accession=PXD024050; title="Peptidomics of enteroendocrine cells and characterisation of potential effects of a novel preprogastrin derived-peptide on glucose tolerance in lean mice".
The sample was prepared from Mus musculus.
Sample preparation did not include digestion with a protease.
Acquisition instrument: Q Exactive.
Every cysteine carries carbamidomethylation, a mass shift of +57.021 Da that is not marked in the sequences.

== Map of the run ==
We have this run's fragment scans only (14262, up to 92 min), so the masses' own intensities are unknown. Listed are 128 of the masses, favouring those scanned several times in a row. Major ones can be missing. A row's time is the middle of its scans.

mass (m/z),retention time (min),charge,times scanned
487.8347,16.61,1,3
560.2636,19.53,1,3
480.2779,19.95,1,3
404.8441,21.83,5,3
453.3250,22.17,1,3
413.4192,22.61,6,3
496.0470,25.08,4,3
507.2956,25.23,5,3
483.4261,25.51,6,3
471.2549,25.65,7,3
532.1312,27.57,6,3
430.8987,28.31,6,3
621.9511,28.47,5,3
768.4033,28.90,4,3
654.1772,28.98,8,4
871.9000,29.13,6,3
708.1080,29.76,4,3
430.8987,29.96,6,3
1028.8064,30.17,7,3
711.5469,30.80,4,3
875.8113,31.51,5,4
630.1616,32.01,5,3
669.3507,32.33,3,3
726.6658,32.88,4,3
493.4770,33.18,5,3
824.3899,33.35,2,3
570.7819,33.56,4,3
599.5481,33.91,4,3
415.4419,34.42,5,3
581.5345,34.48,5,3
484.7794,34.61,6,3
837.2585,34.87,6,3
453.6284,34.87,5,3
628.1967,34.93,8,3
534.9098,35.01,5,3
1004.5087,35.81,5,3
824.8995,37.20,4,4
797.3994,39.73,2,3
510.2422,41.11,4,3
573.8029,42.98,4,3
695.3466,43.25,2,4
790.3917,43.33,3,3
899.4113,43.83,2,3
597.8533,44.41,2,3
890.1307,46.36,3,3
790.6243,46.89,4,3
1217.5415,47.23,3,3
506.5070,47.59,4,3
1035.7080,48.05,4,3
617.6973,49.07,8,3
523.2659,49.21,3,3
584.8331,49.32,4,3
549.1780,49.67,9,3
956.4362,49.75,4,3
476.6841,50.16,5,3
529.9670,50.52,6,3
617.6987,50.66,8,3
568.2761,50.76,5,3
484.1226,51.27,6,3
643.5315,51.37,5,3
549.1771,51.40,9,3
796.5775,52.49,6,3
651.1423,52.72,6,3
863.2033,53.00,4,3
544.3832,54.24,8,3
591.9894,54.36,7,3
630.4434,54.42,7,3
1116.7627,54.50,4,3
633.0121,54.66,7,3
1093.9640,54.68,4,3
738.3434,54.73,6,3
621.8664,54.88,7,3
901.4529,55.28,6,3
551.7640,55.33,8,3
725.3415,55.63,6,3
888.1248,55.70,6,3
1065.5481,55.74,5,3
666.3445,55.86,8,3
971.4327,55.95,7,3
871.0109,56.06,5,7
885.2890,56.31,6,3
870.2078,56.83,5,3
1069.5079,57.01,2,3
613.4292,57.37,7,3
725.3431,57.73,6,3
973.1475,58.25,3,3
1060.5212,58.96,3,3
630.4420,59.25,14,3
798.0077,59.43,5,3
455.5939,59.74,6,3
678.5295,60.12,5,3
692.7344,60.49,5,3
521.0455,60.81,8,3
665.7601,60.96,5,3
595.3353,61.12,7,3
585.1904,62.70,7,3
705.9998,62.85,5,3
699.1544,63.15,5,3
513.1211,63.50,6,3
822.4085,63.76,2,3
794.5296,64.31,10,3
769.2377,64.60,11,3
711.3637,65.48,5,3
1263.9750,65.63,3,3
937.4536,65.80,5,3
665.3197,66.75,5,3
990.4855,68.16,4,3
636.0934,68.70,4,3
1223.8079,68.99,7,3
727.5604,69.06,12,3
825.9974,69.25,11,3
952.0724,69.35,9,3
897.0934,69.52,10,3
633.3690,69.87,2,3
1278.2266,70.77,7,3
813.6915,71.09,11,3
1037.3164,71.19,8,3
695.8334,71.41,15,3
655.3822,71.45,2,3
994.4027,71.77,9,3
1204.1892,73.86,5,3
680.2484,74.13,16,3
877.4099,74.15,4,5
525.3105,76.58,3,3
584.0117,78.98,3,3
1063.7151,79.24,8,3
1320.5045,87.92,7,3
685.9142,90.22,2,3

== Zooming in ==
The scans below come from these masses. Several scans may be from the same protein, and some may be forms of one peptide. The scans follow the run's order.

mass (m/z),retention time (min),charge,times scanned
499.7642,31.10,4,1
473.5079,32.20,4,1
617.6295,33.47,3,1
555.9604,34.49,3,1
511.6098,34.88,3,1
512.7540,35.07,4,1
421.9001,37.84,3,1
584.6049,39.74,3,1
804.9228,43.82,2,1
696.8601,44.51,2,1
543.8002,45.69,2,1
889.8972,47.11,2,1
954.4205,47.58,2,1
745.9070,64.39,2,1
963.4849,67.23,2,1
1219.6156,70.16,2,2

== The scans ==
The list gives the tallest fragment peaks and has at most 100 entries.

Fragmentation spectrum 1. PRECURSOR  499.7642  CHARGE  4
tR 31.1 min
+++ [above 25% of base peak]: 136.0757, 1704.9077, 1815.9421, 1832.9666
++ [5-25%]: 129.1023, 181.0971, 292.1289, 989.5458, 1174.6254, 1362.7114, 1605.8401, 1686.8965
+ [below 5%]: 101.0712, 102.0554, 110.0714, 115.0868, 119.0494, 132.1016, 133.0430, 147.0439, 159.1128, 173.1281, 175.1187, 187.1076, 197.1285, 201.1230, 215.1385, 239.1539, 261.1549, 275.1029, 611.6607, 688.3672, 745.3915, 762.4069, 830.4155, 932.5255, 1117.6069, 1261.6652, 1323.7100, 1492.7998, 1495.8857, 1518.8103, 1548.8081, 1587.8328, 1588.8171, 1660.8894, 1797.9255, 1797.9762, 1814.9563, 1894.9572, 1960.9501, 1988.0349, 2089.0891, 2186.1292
Top hit: YQVSRTSGGAGGLGSLRSSR
Estimated probability: 99%
From: Desmin (Des, P31001)
Assignments: 101.0712 [imm. Q], 136.0757 [imm. Y], 159.1128 [internal VS-CO], 173.1281 [internal SL-CO], 175.1187 [y1], 187.1076 [internal VS], 201.1230 [internal SL], 275.1029 [b2-NH3], 292.1289 [b2], 611.6607 [y19+++], 688.3672 [y6-NH3], 745.3915 [y7-NH3], 932.5255 [y9], 989.5458 [y10], 1117.6069 [y12], 1174.6254 [y13], 1261.6652 [y14], 1362.7114 [y15], 1518.8103 [y16], 1587.8328 [y17-H2O], 1588.8171 [y17-NH3], 1605.8401 [y17], 1686.8965 [y18-H2O], 1704.9077 [y18], 1814.9563 [y19-H2O], 1815.9421 [y19-NH3], 1832.9666 [y19]

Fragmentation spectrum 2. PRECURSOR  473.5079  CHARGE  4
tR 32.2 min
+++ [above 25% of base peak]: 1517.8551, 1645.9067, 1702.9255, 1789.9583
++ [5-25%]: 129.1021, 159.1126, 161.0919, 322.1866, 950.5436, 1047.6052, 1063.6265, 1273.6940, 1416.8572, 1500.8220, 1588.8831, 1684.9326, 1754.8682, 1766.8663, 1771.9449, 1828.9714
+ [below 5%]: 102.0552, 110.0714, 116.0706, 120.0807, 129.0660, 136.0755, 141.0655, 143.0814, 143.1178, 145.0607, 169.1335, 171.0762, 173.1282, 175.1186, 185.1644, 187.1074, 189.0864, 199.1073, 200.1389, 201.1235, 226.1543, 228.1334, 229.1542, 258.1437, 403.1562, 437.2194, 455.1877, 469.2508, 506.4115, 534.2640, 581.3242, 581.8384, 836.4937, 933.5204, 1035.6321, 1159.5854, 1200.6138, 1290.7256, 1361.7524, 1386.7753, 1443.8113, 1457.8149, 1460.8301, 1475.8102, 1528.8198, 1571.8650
Top hit: TSGGAGGLGSLRSSRLGTTR
Estimated probability: 90%
From: Desmin (Des, P31001)
Assignments: 129.0660 [internal GA], 145.0607 [internal SG], 161.0919 [a2], 171.0762 [b2-H2O], 173.1282 [internal SL-CO], 175.1186 [y1], 189.0864 [b2], 201.1235 [internal SL], 228.1334 [internal GGL], 258.1437 [internal LGS], 469.2508 [precursor-NH3++++], 1273.6940 [y12-NH3], 1290.7256 [y12], 1386.7753 [y13-NH3], 1443.8113 [y14-NH3], 1460.8301 [y14], 1500.8220 [y15-NH3], 1517.8551 [y15], 1571.8650 [y16-NH3], 1588.8831 [y16], 1645.9067 [y17], 1702.9255 [y18], 1771.9449 [y19-H2O], 1789.9583 [y19]

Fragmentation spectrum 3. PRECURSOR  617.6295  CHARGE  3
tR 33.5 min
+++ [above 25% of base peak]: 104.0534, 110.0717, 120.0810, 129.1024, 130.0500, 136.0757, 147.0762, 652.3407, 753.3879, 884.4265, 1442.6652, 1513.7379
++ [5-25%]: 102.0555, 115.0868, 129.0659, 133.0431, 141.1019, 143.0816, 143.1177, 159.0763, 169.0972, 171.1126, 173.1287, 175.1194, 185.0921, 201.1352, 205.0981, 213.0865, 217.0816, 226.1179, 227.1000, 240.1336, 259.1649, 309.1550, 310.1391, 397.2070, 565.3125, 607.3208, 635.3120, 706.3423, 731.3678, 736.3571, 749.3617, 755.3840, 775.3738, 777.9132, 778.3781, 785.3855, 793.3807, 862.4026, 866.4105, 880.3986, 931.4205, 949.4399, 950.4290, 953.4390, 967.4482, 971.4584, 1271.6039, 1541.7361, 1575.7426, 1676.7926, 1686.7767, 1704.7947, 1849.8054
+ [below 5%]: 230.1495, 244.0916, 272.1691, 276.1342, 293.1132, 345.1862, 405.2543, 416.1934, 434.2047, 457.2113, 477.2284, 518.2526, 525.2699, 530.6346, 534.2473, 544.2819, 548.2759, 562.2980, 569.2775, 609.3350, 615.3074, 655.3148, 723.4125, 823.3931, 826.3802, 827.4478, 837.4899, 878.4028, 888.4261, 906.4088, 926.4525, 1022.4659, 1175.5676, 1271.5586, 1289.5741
Top hit: AGFGTKGSSSSMTSRVYQ
Estimated probability: 99%
From: Desmin (Des, P31001)
Assignments: 104.0534 [imm. M], 120.0810 [imm. F], 129.0659 [b2], 130.0500 [y1-NH3], 136.0757 [imm. Y], 147.0762 [y1], 159.0763 [internal GT], 205.0981 [internal GF], 230.1495 [internal TK], 276.1342 [b3], 293.1132 [y2-NH3], 310.1391 [y2], 345.1862 [internal TSR], 416.1934 [b5-H2O], 434.2047 [b5], 477.2284 [y8-H2O++], 544.2819 [b6-H2O], 548.2759 [y4-NH3], 562.2980 [b6], 565.3125 [y4], 635.3120 [y5-NH3], 652.3407 [y5], 736.3571 [y6-NH3], 753.3879 [y6], 775.3738 [b9-H2O], 793.3807 [b9], 862.4026 [b10-H2O], 866.4105 [y7-H2O], 884.4265 [y7], 949.4399 [b11-H2O], 950.4290 [b11-NH3], 967.4482 [b11], 971.4584 [y8], 1271.5586 [y12-H2O], 1289.5741 [y12], 1442.6652 [b15], 1513.7379 [a16], 1541.7361 [b16], 1575.7426 [y15], 1686.7767 [b17-H2O], 1704.7947 [b17]

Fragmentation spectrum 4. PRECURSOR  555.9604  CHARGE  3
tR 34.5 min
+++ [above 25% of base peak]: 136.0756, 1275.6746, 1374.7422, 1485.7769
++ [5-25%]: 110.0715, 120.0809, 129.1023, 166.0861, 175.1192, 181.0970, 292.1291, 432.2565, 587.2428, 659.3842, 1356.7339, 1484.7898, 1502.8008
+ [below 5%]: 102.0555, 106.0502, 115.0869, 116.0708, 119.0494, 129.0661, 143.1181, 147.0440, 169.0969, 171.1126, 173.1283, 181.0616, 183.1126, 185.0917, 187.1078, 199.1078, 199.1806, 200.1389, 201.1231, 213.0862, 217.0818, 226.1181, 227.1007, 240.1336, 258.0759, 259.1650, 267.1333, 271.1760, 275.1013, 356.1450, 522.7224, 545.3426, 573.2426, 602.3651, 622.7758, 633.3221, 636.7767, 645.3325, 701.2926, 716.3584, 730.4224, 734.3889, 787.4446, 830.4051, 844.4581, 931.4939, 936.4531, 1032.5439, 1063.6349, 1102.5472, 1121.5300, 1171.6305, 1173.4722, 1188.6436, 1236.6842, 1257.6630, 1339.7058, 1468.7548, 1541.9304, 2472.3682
Relative to scan 1, the neutral mass is about 330.17 Da lighter. Shared peaks include that scan's b2 and y1. Moved by the same mass: scan 1's y9 to 602.3651 (y6 here), y10 to 659.3842 (y7 here), y12 to 787.4446 (y9 here), y13 to 844.4581 (y10 here), y14 to 931.4939 (y11 here).
Top hit: YQVSRTSGGAGGLGSLR
Estimated probability: 99%
From: Desmin (Des, P31001)
Assignments: 129.0661 [internal GA], 136.0756 [imm. Y], 143.1181 [internal GL-CO], 169.0969 [internal VS-H2O], 171.1126 [internal GL], 173.1283 [internal SL-CO], 175.1192 [y1], 183.1126 [internal SL-H2O], 187.1078 [internal VS], 201.1231 [internal SL], 271.1760 [y2-NH3], 275.1013 [b2-NH3], 292.1291 [b2], 432.2565 [y4], 545.3426 [y5], 602.3651 [y6], 659.3842 [y7], 730.4224 [y8], 787.4446 [y9], 844.4581 [y10], 931.4939 [y11], 936.4531 [b9], 1032.5439 [y12], 1121.5300 [b12], 1188.6436 [y13], 1257.6630 [y14-H2O], 1275.6746 [y14], 1356.7339 [y15-H2O], 1374.7422 [y15], 1484.7898 [y16-H2O], 1485.7769 [y16-NH3], 1502.8008 [y16]

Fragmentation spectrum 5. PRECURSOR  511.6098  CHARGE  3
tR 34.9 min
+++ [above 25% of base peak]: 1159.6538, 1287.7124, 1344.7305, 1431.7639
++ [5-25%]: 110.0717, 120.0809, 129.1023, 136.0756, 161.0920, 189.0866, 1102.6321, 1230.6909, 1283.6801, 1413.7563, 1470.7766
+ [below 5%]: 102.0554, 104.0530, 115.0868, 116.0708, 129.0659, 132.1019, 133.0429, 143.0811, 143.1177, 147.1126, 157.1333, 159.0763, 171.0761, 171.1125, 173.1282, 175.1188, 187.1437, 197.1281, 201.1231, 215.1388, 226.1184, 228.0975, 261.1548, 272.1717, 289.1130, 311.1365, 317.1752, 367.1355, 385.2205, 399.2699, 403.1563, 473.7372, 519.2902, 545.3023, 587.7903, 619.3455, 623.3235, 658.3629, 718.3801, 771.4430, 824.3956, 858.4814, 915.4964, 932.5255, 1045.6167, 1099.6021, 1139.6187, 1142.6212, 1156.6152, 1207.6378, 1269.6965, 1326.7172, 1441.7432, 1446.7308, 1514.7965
Relative to scan 2, this peptide measures about 358.19 Da lighter. Shared peaks include that scan's b2. Shifted by that mass: that scan's y12 to 932.5255 (y9 here), y14 to 1102.6321 (y11 here), y15 to 1159.6538 (y12 here), y16 to 1230.6909 (y13 here), y17 to 1287.7124 (y14 here).
Top hit: TSGGAGGLGSLRSSRLG
Estimated probability: 99%
From: Desmin (Des, P31001)
Assignments: 129.0659 [internal GA], 161.0920 [a2], 171.0761 [b2-H2O], 171.1125 [y2-H2O], 173.1282 [internal SL-CO], 189.0866 [b2], 201.1231 [internal SL], 228.0975 [b3-H2O], 519.2902 [y5], 658.3629 [y6-NH3], 771.4430 [y7-NH3], 858.4814 [y8-NH3], 915.4964 [y9-NH3], 932.5255 [y9], 1045.6167 [y10], 1102.6321 [y11], 1142.6212 [y12-NH3], 1159.6538 [y12], 1230.6909 [y13], 1269.6965 [y14-H2O], 1287.7124 [y14], 1326.7172 [y15-H2O], 1344.7305 [y15], 1413.7563 [y16-H2O], 1431.7639 [y16]

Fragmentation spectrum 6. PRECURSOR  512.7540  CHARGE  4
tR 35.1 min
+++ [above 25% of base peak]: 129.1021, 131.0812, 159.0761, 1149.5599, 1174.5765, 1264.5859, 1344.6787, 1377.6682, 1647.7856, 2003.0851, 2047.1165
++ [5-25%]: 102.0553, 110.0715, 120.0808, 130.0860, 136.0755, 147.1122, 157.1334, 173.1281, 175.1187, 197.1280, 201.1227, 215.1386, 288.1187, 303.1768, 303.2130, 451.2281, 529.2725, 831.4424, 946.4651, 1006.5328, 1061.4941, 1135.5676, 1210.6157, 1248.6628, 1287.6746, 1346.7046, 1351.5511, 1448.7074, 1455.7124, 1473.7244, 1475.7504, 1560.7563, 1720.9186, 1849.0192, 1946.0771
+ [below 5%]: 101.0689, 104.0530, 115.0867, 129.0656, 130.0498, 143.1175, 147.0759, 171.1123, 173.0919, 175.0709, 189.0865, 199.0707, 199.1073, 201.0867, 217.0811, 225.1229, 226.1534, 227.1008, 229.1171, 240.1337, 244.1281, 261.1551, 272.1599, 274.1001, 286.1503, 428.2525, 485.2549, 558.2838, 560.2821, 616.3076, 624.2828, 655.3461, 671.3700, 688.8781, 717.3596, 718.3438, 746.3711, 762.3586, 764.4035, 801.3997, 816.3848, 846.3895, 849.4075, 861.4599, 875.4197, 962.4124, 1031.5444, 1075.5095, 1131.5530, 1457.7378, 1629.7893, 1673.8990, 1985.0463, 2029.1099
Top hit: SAELSSEGILDDRNEEKR
Estimated probability: 99%
From: Ezrin (Ezr, P26040)
Assignments: 102.0553 [imm. E], 131.0812 [a2], 159.0761 [b2], 175.1187 [y1], 274.1001 [internal SEG], 288.1187 [b3], 303.2130 [y2], 831.4424 [y6], 946.4651 [y7], 1061.4941 [y8], 1174.5765 [y9], 1344.6787 [y11], 1455.7124 [y12-H2O], 1473.7244 [y12], 1560.7563 [y13], 1629.7893 [y14-H2O], 1647.7856 [y14]

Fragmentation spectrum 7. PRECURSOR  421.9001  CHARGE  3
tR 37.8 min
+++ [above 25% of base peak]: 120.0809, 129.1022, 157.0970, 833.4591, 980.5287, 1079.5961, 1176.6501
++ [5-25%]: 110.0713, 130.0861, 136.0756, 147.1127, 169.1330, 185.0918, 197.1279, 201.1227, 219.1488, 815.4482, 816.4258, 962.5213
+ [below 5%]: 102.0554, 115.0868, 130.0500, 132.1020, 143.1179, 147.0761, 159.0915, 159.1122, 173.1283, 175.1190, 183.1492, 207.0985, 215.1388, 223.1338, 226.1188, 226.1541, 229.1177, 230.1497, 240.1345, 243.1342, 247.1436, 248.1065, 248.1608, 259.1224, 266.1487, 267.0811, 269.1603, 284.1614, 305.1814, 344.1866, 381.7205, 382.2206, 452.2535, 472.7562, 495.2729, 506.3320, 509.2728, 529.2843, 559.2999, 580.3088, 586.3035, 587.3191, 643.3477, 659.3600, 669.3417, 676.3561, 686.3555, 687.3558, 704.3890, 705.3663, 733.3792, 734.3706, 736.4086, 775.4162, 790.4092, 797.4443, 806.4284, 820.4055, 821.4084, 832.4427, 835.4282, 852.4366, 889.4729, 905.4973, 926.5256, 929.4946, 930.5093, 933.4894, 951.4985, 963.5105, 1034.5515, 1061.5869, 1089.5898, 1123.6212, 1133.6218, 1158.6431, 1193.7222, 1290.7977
Top hit: SPVFPRAGFGTK
Estimated probability: 99%
From: Desmin (Des, P31001)
Assignments: 120.0809 [imm. F], 129.1022 [y1-H2O], 130.0861 [y1-NH3], 147.1127 [y1], 157.0970 [a2], 169.1330 [internal PV-CO], 185.0918 [b2], 197.1279 [internal PV], 219.1488 [internal VF-CO], 230.1497 [y2-H2O], 247.1436 [internal VF], 248.1608 [y2], 266.1487 [b3-H2O], 284.1614 [b3], 305.1814 [y3], 382.2206 [internal PRAG], 452.2535 [y4], 509.2728 [y5], 529.2843 [internal PRAGF], 559.2999 [b11++], 580.3088 [y6], 736.4086 [y7], 815.4482 [y8-H2O], 816.4258 [y8-NH3], 833.4591 [y8], 962.5213 [y9-H2O], 963.5105 [y9-NH3], 980.5287 [y9], 1061.5869 [y10-H2O], 1079.5961 [y10], 1158.6431 [y11-H2O], 1176.6501 [y11]

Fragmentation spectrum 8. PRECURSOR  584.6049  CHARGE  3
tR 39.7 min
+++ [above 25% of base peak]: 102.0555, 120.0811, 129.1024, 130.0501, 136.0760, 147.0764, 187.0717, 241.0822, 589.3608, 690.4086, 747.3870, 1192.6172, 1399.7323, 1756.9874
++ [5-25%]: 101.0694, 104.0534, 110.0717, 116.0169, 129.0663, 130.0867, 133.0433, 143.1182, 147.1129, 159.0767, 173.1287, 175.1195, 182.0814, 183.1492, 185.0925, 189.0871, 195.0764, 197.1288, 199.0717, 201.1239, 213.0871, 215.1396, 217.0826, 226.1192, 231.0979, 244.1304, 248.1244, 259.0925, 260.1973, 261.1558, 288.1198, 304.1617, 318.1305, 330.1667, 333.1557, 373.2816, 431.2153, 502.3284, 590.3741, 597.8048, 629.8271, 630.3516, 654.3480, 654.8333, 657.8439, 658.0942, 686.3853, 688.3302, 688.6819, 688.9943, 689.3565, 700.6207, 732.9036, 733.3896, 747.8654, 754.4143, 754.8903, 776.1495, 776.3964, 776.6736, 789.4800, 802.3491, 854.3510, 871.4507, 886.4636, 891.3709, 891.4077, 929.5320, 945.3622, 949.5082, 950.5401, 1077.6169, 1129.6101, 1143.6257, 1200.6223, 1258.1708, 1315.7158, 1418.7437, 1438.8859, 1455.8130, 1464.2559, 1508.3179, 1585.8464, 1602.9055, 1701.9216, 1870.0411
Top hit: EEGEDDKCVTSELLK
Estimated probability: 99%
From: Eukaryotic translation initiation factor 3 subunit G (Eif3g, Q9Z1D1)
Assignments: 102.0555 [a1], 129.1024 [y1-H2O], 130.0867 [y1-NH3], 133.0433 [imm. C(cam)], 147.1129 [y1], 231.0979 [a2], 241.0822 [b2-H2O], 259.0925 [b2], 260.1973 [y2], 288.1198 [a3], 318.1305 [internal TSE], 330.1667 [internal SEL], 373.2816 [y3], 431.2153 [internal TSEL], 502.3284 [y4], 589.3608 [y5], 690.4086 [y6], 789.4800 [y7], 949.5082 [y8], 1077.6169 [y9], 1192.6172 [y10]

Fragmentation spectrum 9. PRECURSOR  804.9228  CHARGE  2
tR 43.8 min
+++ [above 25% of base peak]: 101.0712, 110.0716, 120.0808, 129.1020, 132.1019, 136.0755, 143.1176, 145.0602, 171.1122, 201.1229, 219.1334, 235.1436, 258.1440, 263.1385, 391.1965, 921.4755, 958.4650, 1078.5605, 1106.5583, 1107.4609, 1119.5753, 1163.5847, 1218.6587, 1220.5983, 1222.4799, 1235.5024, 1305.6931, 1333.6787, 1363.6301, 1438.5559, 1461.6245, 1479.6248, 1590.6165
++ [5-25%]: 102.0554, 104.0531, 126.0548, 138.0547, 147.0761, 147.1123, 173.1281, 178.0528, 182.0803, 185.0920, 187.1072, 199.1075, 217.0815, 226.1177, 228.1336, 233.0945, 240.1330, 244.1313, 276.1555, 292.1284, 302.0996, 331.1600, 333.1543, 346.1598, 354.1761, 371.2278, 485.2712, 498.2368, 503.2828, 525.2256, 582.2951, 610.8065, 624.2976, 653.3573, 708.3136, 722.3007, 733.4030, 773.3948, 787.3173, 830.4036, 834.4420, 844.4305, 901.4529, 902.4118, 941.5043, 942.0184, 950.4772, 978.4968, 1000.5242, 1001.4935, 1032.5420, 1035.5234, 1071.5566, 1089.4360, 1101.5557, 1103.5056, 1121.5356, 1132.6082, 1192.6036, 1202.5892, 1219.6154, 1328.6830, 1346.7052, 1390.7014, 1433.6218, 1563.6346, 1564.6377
Top hit: VYQVSRTSGGAGGLGSL
Estimated probability: 99%
From: Desmin (Des, P31001)
Assignments: 101.0712 [imm. Q], 132.1019 [y1], 136.0755 [imm. Y], 143.1176 [internal GL-CO], 145.0602 [internal SG], 171.1122 [internal GL], 187.1072 [internal VS], 201.1229 [y2-H2O], 219.1334 [y2], 228.1336 [internal QV], 235.1436 [a2], 258.1440 [y3-H2O], 263.1385 [b2], 276.1555 [y3], 292.1284 [internal YQ], 371.2278 [y4-H2O], 391.1965 [b3], 485.2712 [y6-H2O], 503.2828 [y6], 582.2951 [b12++], 610.8065 [b13++], 733.4030 [b6], 834.4420 [b7], 921.4755 [b8], 978.4968 [b9], 1032.5420 [y12], 1035.5234 [b10], 1078.5605 [a11], 1101.5557 [y13-H2O], 1106.5583 [b11], 1119.5753 [y13], 1163.5847 [b12], 1192.6036 [a13], 1202.5892 [b13-H2O], 1218.6587 [y14], 1220.5983 [b13], 1305.6931 [a14], 1328.6830 [y15-H2O], 1333.6787 [b14], 1346.7052 [y15], 1390.7014 [b15]

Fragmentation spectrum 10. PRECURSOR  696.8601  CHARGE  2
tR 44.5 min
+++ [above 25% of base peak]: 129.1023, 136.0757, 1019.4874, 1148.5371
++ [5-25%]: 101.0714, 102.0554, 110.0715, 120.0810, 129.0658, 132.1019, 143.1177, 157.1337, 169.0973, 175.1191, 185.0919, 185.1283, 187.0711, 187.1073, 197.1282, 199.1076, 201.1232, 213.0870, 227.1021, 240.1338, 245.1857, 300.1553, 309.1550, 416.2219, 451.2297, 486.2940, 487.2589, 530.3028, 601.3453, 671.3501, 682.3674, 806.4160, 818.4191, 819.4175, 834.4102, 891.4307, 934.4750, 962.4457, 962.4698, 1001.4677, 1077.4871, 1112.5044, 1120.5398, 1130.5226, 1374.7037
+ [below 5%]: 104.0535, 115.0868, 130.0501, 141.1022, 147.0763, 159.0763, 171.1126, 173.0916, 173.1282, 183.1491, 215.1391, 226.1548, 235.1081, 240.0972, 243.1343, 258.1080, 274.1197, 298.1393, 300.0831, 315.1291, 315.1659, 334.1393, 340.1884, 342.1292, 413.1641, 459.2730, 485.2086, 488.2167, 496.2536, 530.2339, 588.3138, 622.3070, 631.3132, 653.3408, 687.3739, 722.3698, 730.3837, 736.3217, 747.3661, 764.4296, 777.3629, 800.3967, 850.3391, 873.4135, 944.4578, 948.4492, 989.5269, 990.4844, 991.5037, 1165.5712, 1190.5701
Top hit: GTTRAPSYGAGELL
Estimated probability: 99%
From: Desmin (Des, P31001)
Assignments: 101.0714 [internal GA-CO], 102.0554 [imm. E], 129.0658 [internal GA], 132.1019 [y1], 136.0757 [imm. Y], 141.1022 [internal AP-CO], 159.0763 [b2], 169.0973 [internal AP], 185.0919 [internal PS], 187.0711 [internal GE], 215.1391 [internal EL-CO], 240.0972 [internal AGE-H2O], 243.1343 [internal EL], 245.1857 [y2], 258.1080 [internal AGE], 300.1553 [internal GEL], 315.1291 [internal GAGE], 416.2219 [b4], 487.2589 [b5], 622.3070 [b13-H2O++], 631.3132 [b13++], 653.3408 [b7-H2O], 671.3501 [b7], 722.3698 [y7], 806.4160 [a8], 834.4102 [b8], 873.4135 [b9-H2O], 891.4307 [b9], 934.4750 [a10], 944.4578 [b10-H2O], 962.4698 [b10], 1001.4677 [b11-H2O], 1019.4874 [b11], 1120.5398 [a12], 1130.5226 [b12-H2O], 1148.5371 [b12]

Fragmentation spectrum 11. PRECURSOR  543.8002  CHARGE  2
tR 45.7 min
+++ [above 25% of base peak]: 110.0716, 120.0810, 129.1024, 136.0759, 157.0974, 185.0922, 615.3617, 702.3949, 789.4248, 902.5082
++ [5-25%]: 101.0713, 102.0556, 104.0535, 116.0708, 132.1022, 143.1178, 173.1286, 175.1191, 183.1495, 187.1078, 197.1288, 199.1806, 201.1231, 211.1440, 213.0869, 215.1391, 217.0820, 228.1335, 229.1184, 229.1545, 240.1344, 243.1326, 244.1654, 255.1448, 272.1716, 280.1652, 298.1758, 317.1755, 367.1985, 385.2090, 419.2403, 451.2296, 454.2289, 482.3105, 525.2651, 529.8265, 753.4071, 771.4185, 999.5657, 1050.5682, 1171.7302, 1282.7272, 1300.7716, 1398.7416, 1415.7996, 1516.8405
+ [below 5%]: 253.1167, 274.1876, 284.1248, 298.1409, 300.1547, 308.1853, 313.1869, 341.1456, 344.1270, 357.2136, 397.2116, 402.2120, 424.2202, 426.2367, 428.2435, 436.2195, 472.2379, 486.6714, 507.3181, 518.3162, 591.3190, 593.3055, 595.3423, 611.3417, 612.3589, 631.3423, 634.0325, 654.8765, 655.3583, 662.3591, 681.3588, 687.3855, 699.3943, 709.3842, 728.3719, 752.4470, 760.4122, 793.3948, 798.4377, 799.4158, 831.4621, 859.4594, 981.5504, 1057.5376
Top hit: SPLSSPVFPR
Estimated probability: 99%
From: Desmin (Des, P31001)
Assignments: 120.0810 [imm. F], 157.0974 [a2], 173.1286 [internal LS-CO], 175.1191 [y1], 183.1495 [internal PL-CO], 185.0922 [b2], 197.1288 [internal PV], 201.1231 [internal LS], 211.1440 [internal PL], 255.1448 [y2-NH3], 272.1716 [y2], 280.1652 [b3-H2O], 298.1758 [b3], 308.1853 [y5++], 357.2136 [a4], 367.1985 [b4-H2O], 385.2090 [b4], 402.2120 [y3-NH3], 419.2403 [y3], 454.2289 [b5-H2O], 472.2379 [b5], 615.3617 [y5], 702.3949 [y6], 771.4185 [y7-H2O], 789.4248 [y7], 902.5082 [y8], 981.5504 [y9-H2O], 999.5657 [y9]

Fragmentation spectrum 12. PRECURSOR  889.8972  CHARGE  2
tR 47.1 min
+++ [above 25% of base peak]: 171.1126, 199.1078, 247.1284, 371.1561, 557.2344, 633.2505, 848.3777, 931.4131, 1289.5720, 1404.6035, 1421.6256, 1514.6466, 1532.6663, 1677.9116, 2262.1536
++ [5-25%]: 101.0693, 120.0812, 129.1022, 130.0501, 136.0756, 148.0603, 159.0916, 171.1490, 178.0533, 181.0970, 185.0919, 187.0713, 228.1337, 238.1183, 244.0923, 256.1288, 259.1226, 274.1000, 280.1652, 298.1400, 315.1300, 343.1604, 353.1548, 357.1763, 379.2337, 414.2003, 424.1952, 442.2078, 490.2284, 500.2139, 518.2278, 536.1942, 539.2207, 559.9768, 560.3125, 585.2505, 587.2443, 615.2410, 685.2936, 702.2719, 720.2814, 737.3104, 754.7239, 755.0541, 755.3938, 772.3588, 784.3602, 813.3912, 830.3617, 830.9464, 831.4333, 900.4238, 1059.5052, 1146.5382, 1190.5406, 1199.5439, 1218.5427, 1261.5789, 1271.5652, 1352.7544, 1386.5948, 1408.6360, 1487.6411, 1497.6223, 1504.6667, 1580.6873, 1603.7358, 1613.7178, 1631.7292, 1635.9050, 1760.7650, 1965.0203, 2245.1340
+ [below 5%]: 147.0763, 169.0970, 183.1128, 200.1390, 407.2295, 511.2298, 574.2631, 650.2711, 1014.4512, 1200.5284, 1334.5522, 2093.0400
Top hit: PTGDFDSKPSWADQVE
Estimated probability: 99%
From: Eukaryotic translation initiation factor 3 subunit G (Eif3g, Q9Z1D1)
Assignments: 101.0693 [imm. Q], 120.0812 [imm. F], 130.0501 [y1-H2O], 148.0603 [y1], 159.0916 [imm. W], 171.1126 [a2], 181.0970 [b2-H2O], 185.0919 [internal PS], 187.0713 [internal AD], 199.1078 [b2], 228.1337 [a3], 238.1183 [b3-H2O], 244.0923 [internal DQ], 247.1284 [y2], 256.1288 [b3], 315.1300 [internal ADQ], 343.1604 [a4], 357.1763 [y3-H2O], 371.1561 [b4], 414.2003 [internal ADQV], 442.2078 [internal PSWA], 490.2284 [a5], 500.2139 [b5-H2O], 518.2278 [b5], 557.2344 [internal PSWAD], 615.2410 [b6-H2O], 633.2505 [b6], 685.2936 [internal PSWADQ], 702.2719 [b7-H2O], 720.2814 [b7], 830.3617 [b8-H2O], 848.3777 [b8], 931.4131 [y8], 1014.4512 [b10-H2O], 1059.5052 [y9], 1146.5382 [y10], 1190.5406 [a11], 1200.5284 [b11-H2O], 1218.5427 [b11], 1261.5789 [y11], 1271.5652 [b12-H2O], 1289.5720 [b12], 1386.5948 [b13-H2O], 1404.6035 [b13], 1408.6360 [y12], 1504.6667 [a14], 1514.6466 [b14-H2O], 1532.6663 [b14], 1580.6873 [y14], 1603.7358 [a15], 1613.7178 [b15-H2O], 1631.7292 [b15]

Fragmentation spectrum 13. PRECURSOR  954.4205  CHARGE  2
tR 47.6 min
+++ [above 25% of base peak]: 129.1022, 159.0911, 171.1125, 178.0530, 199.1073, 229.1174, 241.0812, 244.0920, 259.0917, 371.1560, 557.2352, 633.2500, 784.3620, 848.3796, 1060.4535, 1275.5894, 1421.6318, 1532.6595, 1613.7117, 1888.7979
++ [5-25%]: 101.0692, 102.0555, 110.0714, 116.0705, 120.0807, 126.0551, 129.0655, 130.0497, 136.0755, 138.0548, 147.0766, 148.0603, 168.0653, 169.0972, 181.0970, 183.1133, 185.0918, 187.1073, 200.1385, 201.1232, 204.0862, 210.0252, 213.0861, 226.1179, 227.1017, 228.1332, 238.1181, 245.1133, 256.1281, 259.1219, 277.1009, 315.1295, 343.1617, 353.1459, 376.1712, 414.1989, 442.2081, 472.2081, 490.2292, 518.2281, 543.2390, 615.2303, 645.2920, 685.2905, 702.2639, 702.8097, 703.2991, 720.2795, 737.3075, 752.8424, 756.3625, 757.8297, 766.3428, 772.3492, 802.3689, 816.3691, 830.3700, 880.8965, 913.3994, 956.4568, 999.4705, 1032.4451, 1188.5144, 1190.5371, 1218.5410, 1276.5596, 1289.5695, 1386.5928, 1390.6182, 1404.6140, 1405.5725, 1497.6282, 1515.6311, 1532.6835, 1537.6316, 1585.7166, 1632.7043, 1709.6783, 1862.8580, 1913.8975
Against scan 12, this peptide measures about 129.05 Da heavier. Shared peaks include scan 12's b6, b7, b8, b11, b12, b13, b14 and y1. Moved by the same mass: scan 12's y2 to 376.1712 (y3 here), y8 to 1060.4535 (y9 here), y10 to 1275.5894 (y11 here), y11 to 1390.6182 (y12 here).
Top hit: PTGDFDSKPSWADQVEE
Estimated probability: 99%
From: Eukaryotic translation initiation factor 3 subunit G (Eif3g, Q9Z1D1)
Assignments: 101.0692 [imm. Q], 102.0555 [imm. E], 120.0807 [imm. F], 130.0497 [y1-H2O], 148.0603 [y1], 159.0911 [imm. W], 171.1125 [a2], 181.0970 [b2-H2O], 185.0918 [internal PS], 199.1073 [b2], 201.1232 [internal VE-CO], 228.1332 [a3], 229.1174 [internal VE], 238.1181 [b3-H2O], 244.0920 [internal DQ], 256.1281 [b3], 259.0917 [y2-H2O], 277.1009 [y2], 315.1295 [internal ADQ], 343.1617 [a4], 353.1459 [b4-H2O], 371.1560 [b4], 376.1712 [y3], 414.1989 [internal ADQV], 442.2081 [internal PSWA], 490.2292 [a5], 518.2281 [b5], 557.2352 [internal PSWAD], 615.2303 [b6-H2O], 633.2500 [b6], 645.2920 [b12++], 685.2905 [internal PSWADQ], 702.2639 [b7-H2O], 702.8097 [b13++], 720.2795 [b7], 757.8297 [b14-H2O++], 816.3691 [b15++], 830.3700 [b8-H2O], 848.3796 [b8], 880.8965 [b16++], 1032.4451 [b10], 1060.4535 [y9], 1218.5410 [b11], 1275.5894 [y11], 1289.5695 [b12], 1386.5928 [b13-H2O], 1390.6182 [y12], 1404.6140 [b13], 1515.6311 [b14-NH3], 1532.6595 [b14], 1613.7117 [b15-H2O]

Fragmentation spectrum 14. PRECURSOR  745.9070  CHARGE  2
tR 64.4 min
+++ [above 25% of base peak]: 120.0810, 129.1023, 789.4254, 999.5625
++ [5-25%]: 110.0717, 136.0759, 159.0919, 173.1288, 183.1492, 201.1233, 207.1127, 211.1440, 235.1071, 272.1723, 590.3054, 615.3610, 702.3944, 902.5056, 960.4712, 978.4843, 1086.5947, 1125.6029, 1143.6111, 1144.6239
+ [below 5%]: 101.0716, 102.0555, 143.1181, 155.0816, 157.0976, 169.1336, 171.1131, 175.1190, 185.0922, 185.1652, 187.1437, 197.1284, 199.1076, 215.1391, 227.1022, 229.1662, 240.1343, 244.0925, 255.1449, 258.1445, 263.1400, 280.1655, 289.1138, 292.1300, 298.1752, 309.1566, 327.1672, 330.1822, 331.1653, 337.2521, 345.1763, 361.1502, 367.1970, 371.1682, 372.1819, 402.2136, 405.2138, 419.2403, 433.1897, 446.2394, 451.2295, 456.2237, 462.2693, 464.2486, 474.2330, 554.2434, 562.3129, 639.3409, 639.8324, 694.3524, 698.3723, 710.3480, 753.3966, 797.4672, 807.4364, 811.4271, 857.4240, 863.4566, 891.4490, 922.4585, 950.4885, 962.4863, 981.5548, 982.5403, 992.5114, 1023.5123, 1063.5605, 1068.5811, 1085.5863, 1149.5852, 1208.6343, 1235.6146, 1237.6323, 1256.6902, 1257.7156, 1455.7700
Compared with scan 11, the neutral mass is about 404.21 Da heavier. Shared peaks include that scan's y1, y2, y3, y5, y8 and y9.
Top hit: FSLGSPLSSPVFPR
Estimated probability: 99%
From: Desmin (Des, P31001)
Assignments: 120.0810 [imm. F], 143.1181 [internal LG-CO], 157.0976 [internal SP-CO], 169.1336 [internal PV-CO], 171.1131 [internal LG], 173.1288 [internal SL-CO], 175.1190 [y1], 183.1492 [internal PL-CO], 185.0922 [internal SP], 197.1284 [internal PV], 201.1233 [internal SL], 207.1127 [a2], 211.1440 [internal PL], 235.1071 [b2], 240.1343 [internal SLG-H2O], 255.1449 [y2-NH3], 258.1445 [internal SLG], 272.1723 [y2], 280.1655 [internal SPL-H2O], 298.1752 [internal SPL], 330.1822 [b3-H2O], 345.1763 [internal SLGS], 402.2136 [y3-NH3], 405.2138 [b4], 419.2403 [y3], 474.2330 [b5-H2O], 615.3610 [y5], 902.5056 [y8], 981.5548 [y9-H2O], 982.5403 [y9-NH3], 999.5625 [y9], 1068.5811 [y10-H2O], 1086.5947 [y10], 1125.6029 [y11-H2O], 1143.6111 [y11], 1144.6239 [y11 M+1], 1256.6902 [y12]

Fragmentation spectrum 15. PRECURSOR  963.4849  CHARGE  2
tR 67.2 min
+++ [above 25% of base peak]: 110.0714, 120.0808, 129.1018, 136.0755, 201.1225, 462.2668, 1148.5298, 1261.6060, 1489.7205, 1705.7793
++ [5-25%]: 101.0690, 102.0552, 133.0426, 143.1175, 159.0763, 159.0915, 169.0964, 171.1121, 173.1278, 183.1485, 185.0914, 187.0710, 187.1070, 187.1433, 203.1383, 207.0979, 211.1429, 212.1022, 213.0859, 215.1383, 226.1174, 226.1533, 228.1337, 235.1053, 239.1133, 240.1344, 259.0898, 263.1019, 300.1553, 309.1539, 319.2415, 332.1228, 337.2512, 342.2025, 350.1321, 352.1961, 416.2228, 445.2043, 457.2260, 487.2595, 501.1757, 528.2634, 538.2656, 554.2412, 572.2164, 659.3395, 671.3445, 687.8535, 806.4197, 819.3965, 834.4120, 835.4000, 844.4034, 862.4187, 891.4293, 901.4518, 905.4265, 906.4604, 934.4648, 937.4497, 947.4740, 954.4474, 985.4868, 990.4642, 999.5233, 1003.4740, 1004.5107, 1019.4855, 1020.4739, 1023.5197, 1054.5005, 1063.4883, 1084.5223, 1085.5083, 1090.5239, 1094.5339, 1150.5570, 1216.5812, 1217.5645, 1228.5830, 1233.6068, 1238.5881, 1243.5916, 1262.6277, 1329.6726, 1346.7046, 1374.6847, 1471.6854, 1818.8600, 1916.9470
Relative to scan 10, this peptide measures about 533.25 Da heavier. Recurring here: scan 10's b2, b4, b5, b7, b8, b9, b11 and b12.
Top hit: GTTRAPSYGAGELLDFSLA
Estimated probability: 99%
From: Desmin (Des, P31001)
Assignments: 102.0552 [imm. E], 120.0808 [imm. F], 136.0755 [imm. Y], 159.0763 [b2], 203.1383 [y2], 300.1553 [internal GEL], 332.1228 [internal DFS-H2O], 342.2025 [internal LLD], 350.1321 [internal DFS], 416.2228 [b4], 487.2595 [b5], 671.3445 [b7], 687.8535 [b14++], 834.4120 [b8], 862.4187 [b17++], 891.4293 [b9], 1019.4855 [b11], 1148.5298 [b12], 1243.5916 [b13-H2O], 1261.6060 [b13], 1346.7046 [a14], 1374.6847 [b14], 1489.7205 [b15]

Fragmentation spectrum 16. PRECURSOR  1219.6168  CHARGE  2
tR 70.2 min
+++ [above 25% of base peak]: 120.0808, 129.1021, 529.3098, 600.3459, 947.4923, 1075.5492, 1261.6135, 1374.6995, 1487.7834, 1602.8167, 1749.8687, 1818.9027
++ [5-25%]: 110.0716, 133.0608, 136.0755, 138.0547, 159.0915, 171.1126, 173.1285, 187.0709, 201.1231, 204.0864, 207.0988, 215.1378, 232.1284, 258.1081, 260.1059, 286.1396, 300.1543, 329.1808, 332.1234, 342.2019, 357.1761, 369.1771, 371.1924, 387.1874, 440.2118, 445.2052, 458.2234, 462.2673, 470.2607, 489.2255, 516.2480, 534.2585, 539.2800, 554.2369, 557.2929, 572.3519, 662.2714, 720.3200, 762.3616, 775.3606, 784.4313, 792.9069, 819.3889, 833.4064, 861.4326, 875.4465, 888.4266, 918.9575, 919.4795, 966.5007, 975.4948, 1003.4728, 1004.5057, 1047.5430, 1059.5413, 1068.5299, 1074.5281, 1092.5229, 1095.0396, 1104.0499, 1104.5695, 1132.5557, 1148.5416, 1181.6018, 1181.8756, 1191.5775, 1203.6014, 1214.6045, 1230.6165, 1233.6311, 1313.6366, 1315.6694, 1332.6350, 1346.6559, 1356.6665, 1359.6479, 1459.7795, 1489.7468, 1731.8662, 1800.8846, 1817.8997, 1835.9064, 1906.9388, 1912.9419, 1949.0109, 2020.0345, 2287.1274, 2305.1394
Top hit: LGTTRAPSYGAGELLDFSLADAVN
Estimated probability: 99%
From: Desmin (Des, P31001)
Assignments: 120.0808 [imm. F], 133.0608 [y1], 136.0755 [imm. Y], 171.1126 [b2], 173.1285 [internal SL-CO], 187.0709 [internal GE], 201.1231 [internal SL], 232.1284 [y2], 258.1081 [internal AGE], 286.1396 [y3-NH3], 300.1543 [internal GEL], 342.2019 [internal LLD], 357.1761 [internal ADAV], 371.1924 [internal AGEL], 387.1874 [internal SLAD], 489.2255 [y5], 529.3098 [b5], 572.3519 [a6], 600.3459 [b6], 784.4313 [b8], 792.9069 [b16-H2O++], 819.3889 [y8-NH3], 875.4465 [b17++], 918.9575 [b18++], 947.4923 [b9], 966.5007 [b19-H2O++], 975.4948 [b19++], 1004.5057 [b10], 1068.5299 [b21++], 1075.5492 [b11], 1095.0396 [b22-H2O++], 1104.0499 [b22++], 1261.6135 [b13], 1346.6559 [y13-NH3], 1374.6995 [b14], 1459.7795 [a15], 1487.7834 [b15], 1602.8167 [b16], 1731.8662 [b17-H2O], 1749.8687 [b17], 1818.9027 [b18-H2O]

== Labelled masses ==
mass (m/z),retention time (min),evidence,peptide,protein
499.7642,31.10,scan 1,YQVSRTSGGAGGLGSLRSSR,Des
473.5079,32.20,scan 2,TSGGAGGLGSLRSSRLGTTR,Des
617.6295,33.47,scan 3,AGFGTKGSSSSMTSRVYQ,Des
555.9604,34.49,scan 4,YQVSRTSGGAGGLGSLR,Des
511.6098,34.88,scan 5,TSGGAGGLGSLRSSRLG,Des
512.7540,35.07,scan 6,SAELSSEGILDDRNEEKR,Ezr
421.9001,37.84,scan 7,SPVFPRAGFGTK,Des
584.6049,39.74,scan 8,EEGEDDKCVTSELLK,Eif3g
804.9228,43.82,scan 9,VYQVSRTSGGAGGLGSL,Des
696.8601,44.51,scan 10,GTTRAPSYGAGELL,Des
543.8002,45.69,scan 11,SPLSSPVFPR,Des
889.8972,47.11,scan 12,PTGDFDSKPSWADQVE,Eif3g
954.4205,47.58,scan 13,PTGDFDSKPSWADQVEE,Eif3g
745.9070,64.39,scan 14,FSLGSPLSSPVFPR,Des
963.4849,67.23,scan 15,GTTRAPSYGAGELLDFSLA,Des
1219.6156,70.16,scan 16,LGTTRAPSYGAGELLDFSLADAVN,Des

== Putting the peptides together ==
- Scans 1, 2, 3, 4, 5, 7, 9, 10, 11, 14, 15 and 16: 12 peptides of Desmin (Des, P31001). These scans cover residues 24-97 of its 469 residues.
- Scans 8, 12 and 13: 3 peptides of Eukaryotic translation initiation factor 3 subunit G (Eif3g, Q9Z1D1). These scans cover residues 2-32 of its 320 residues.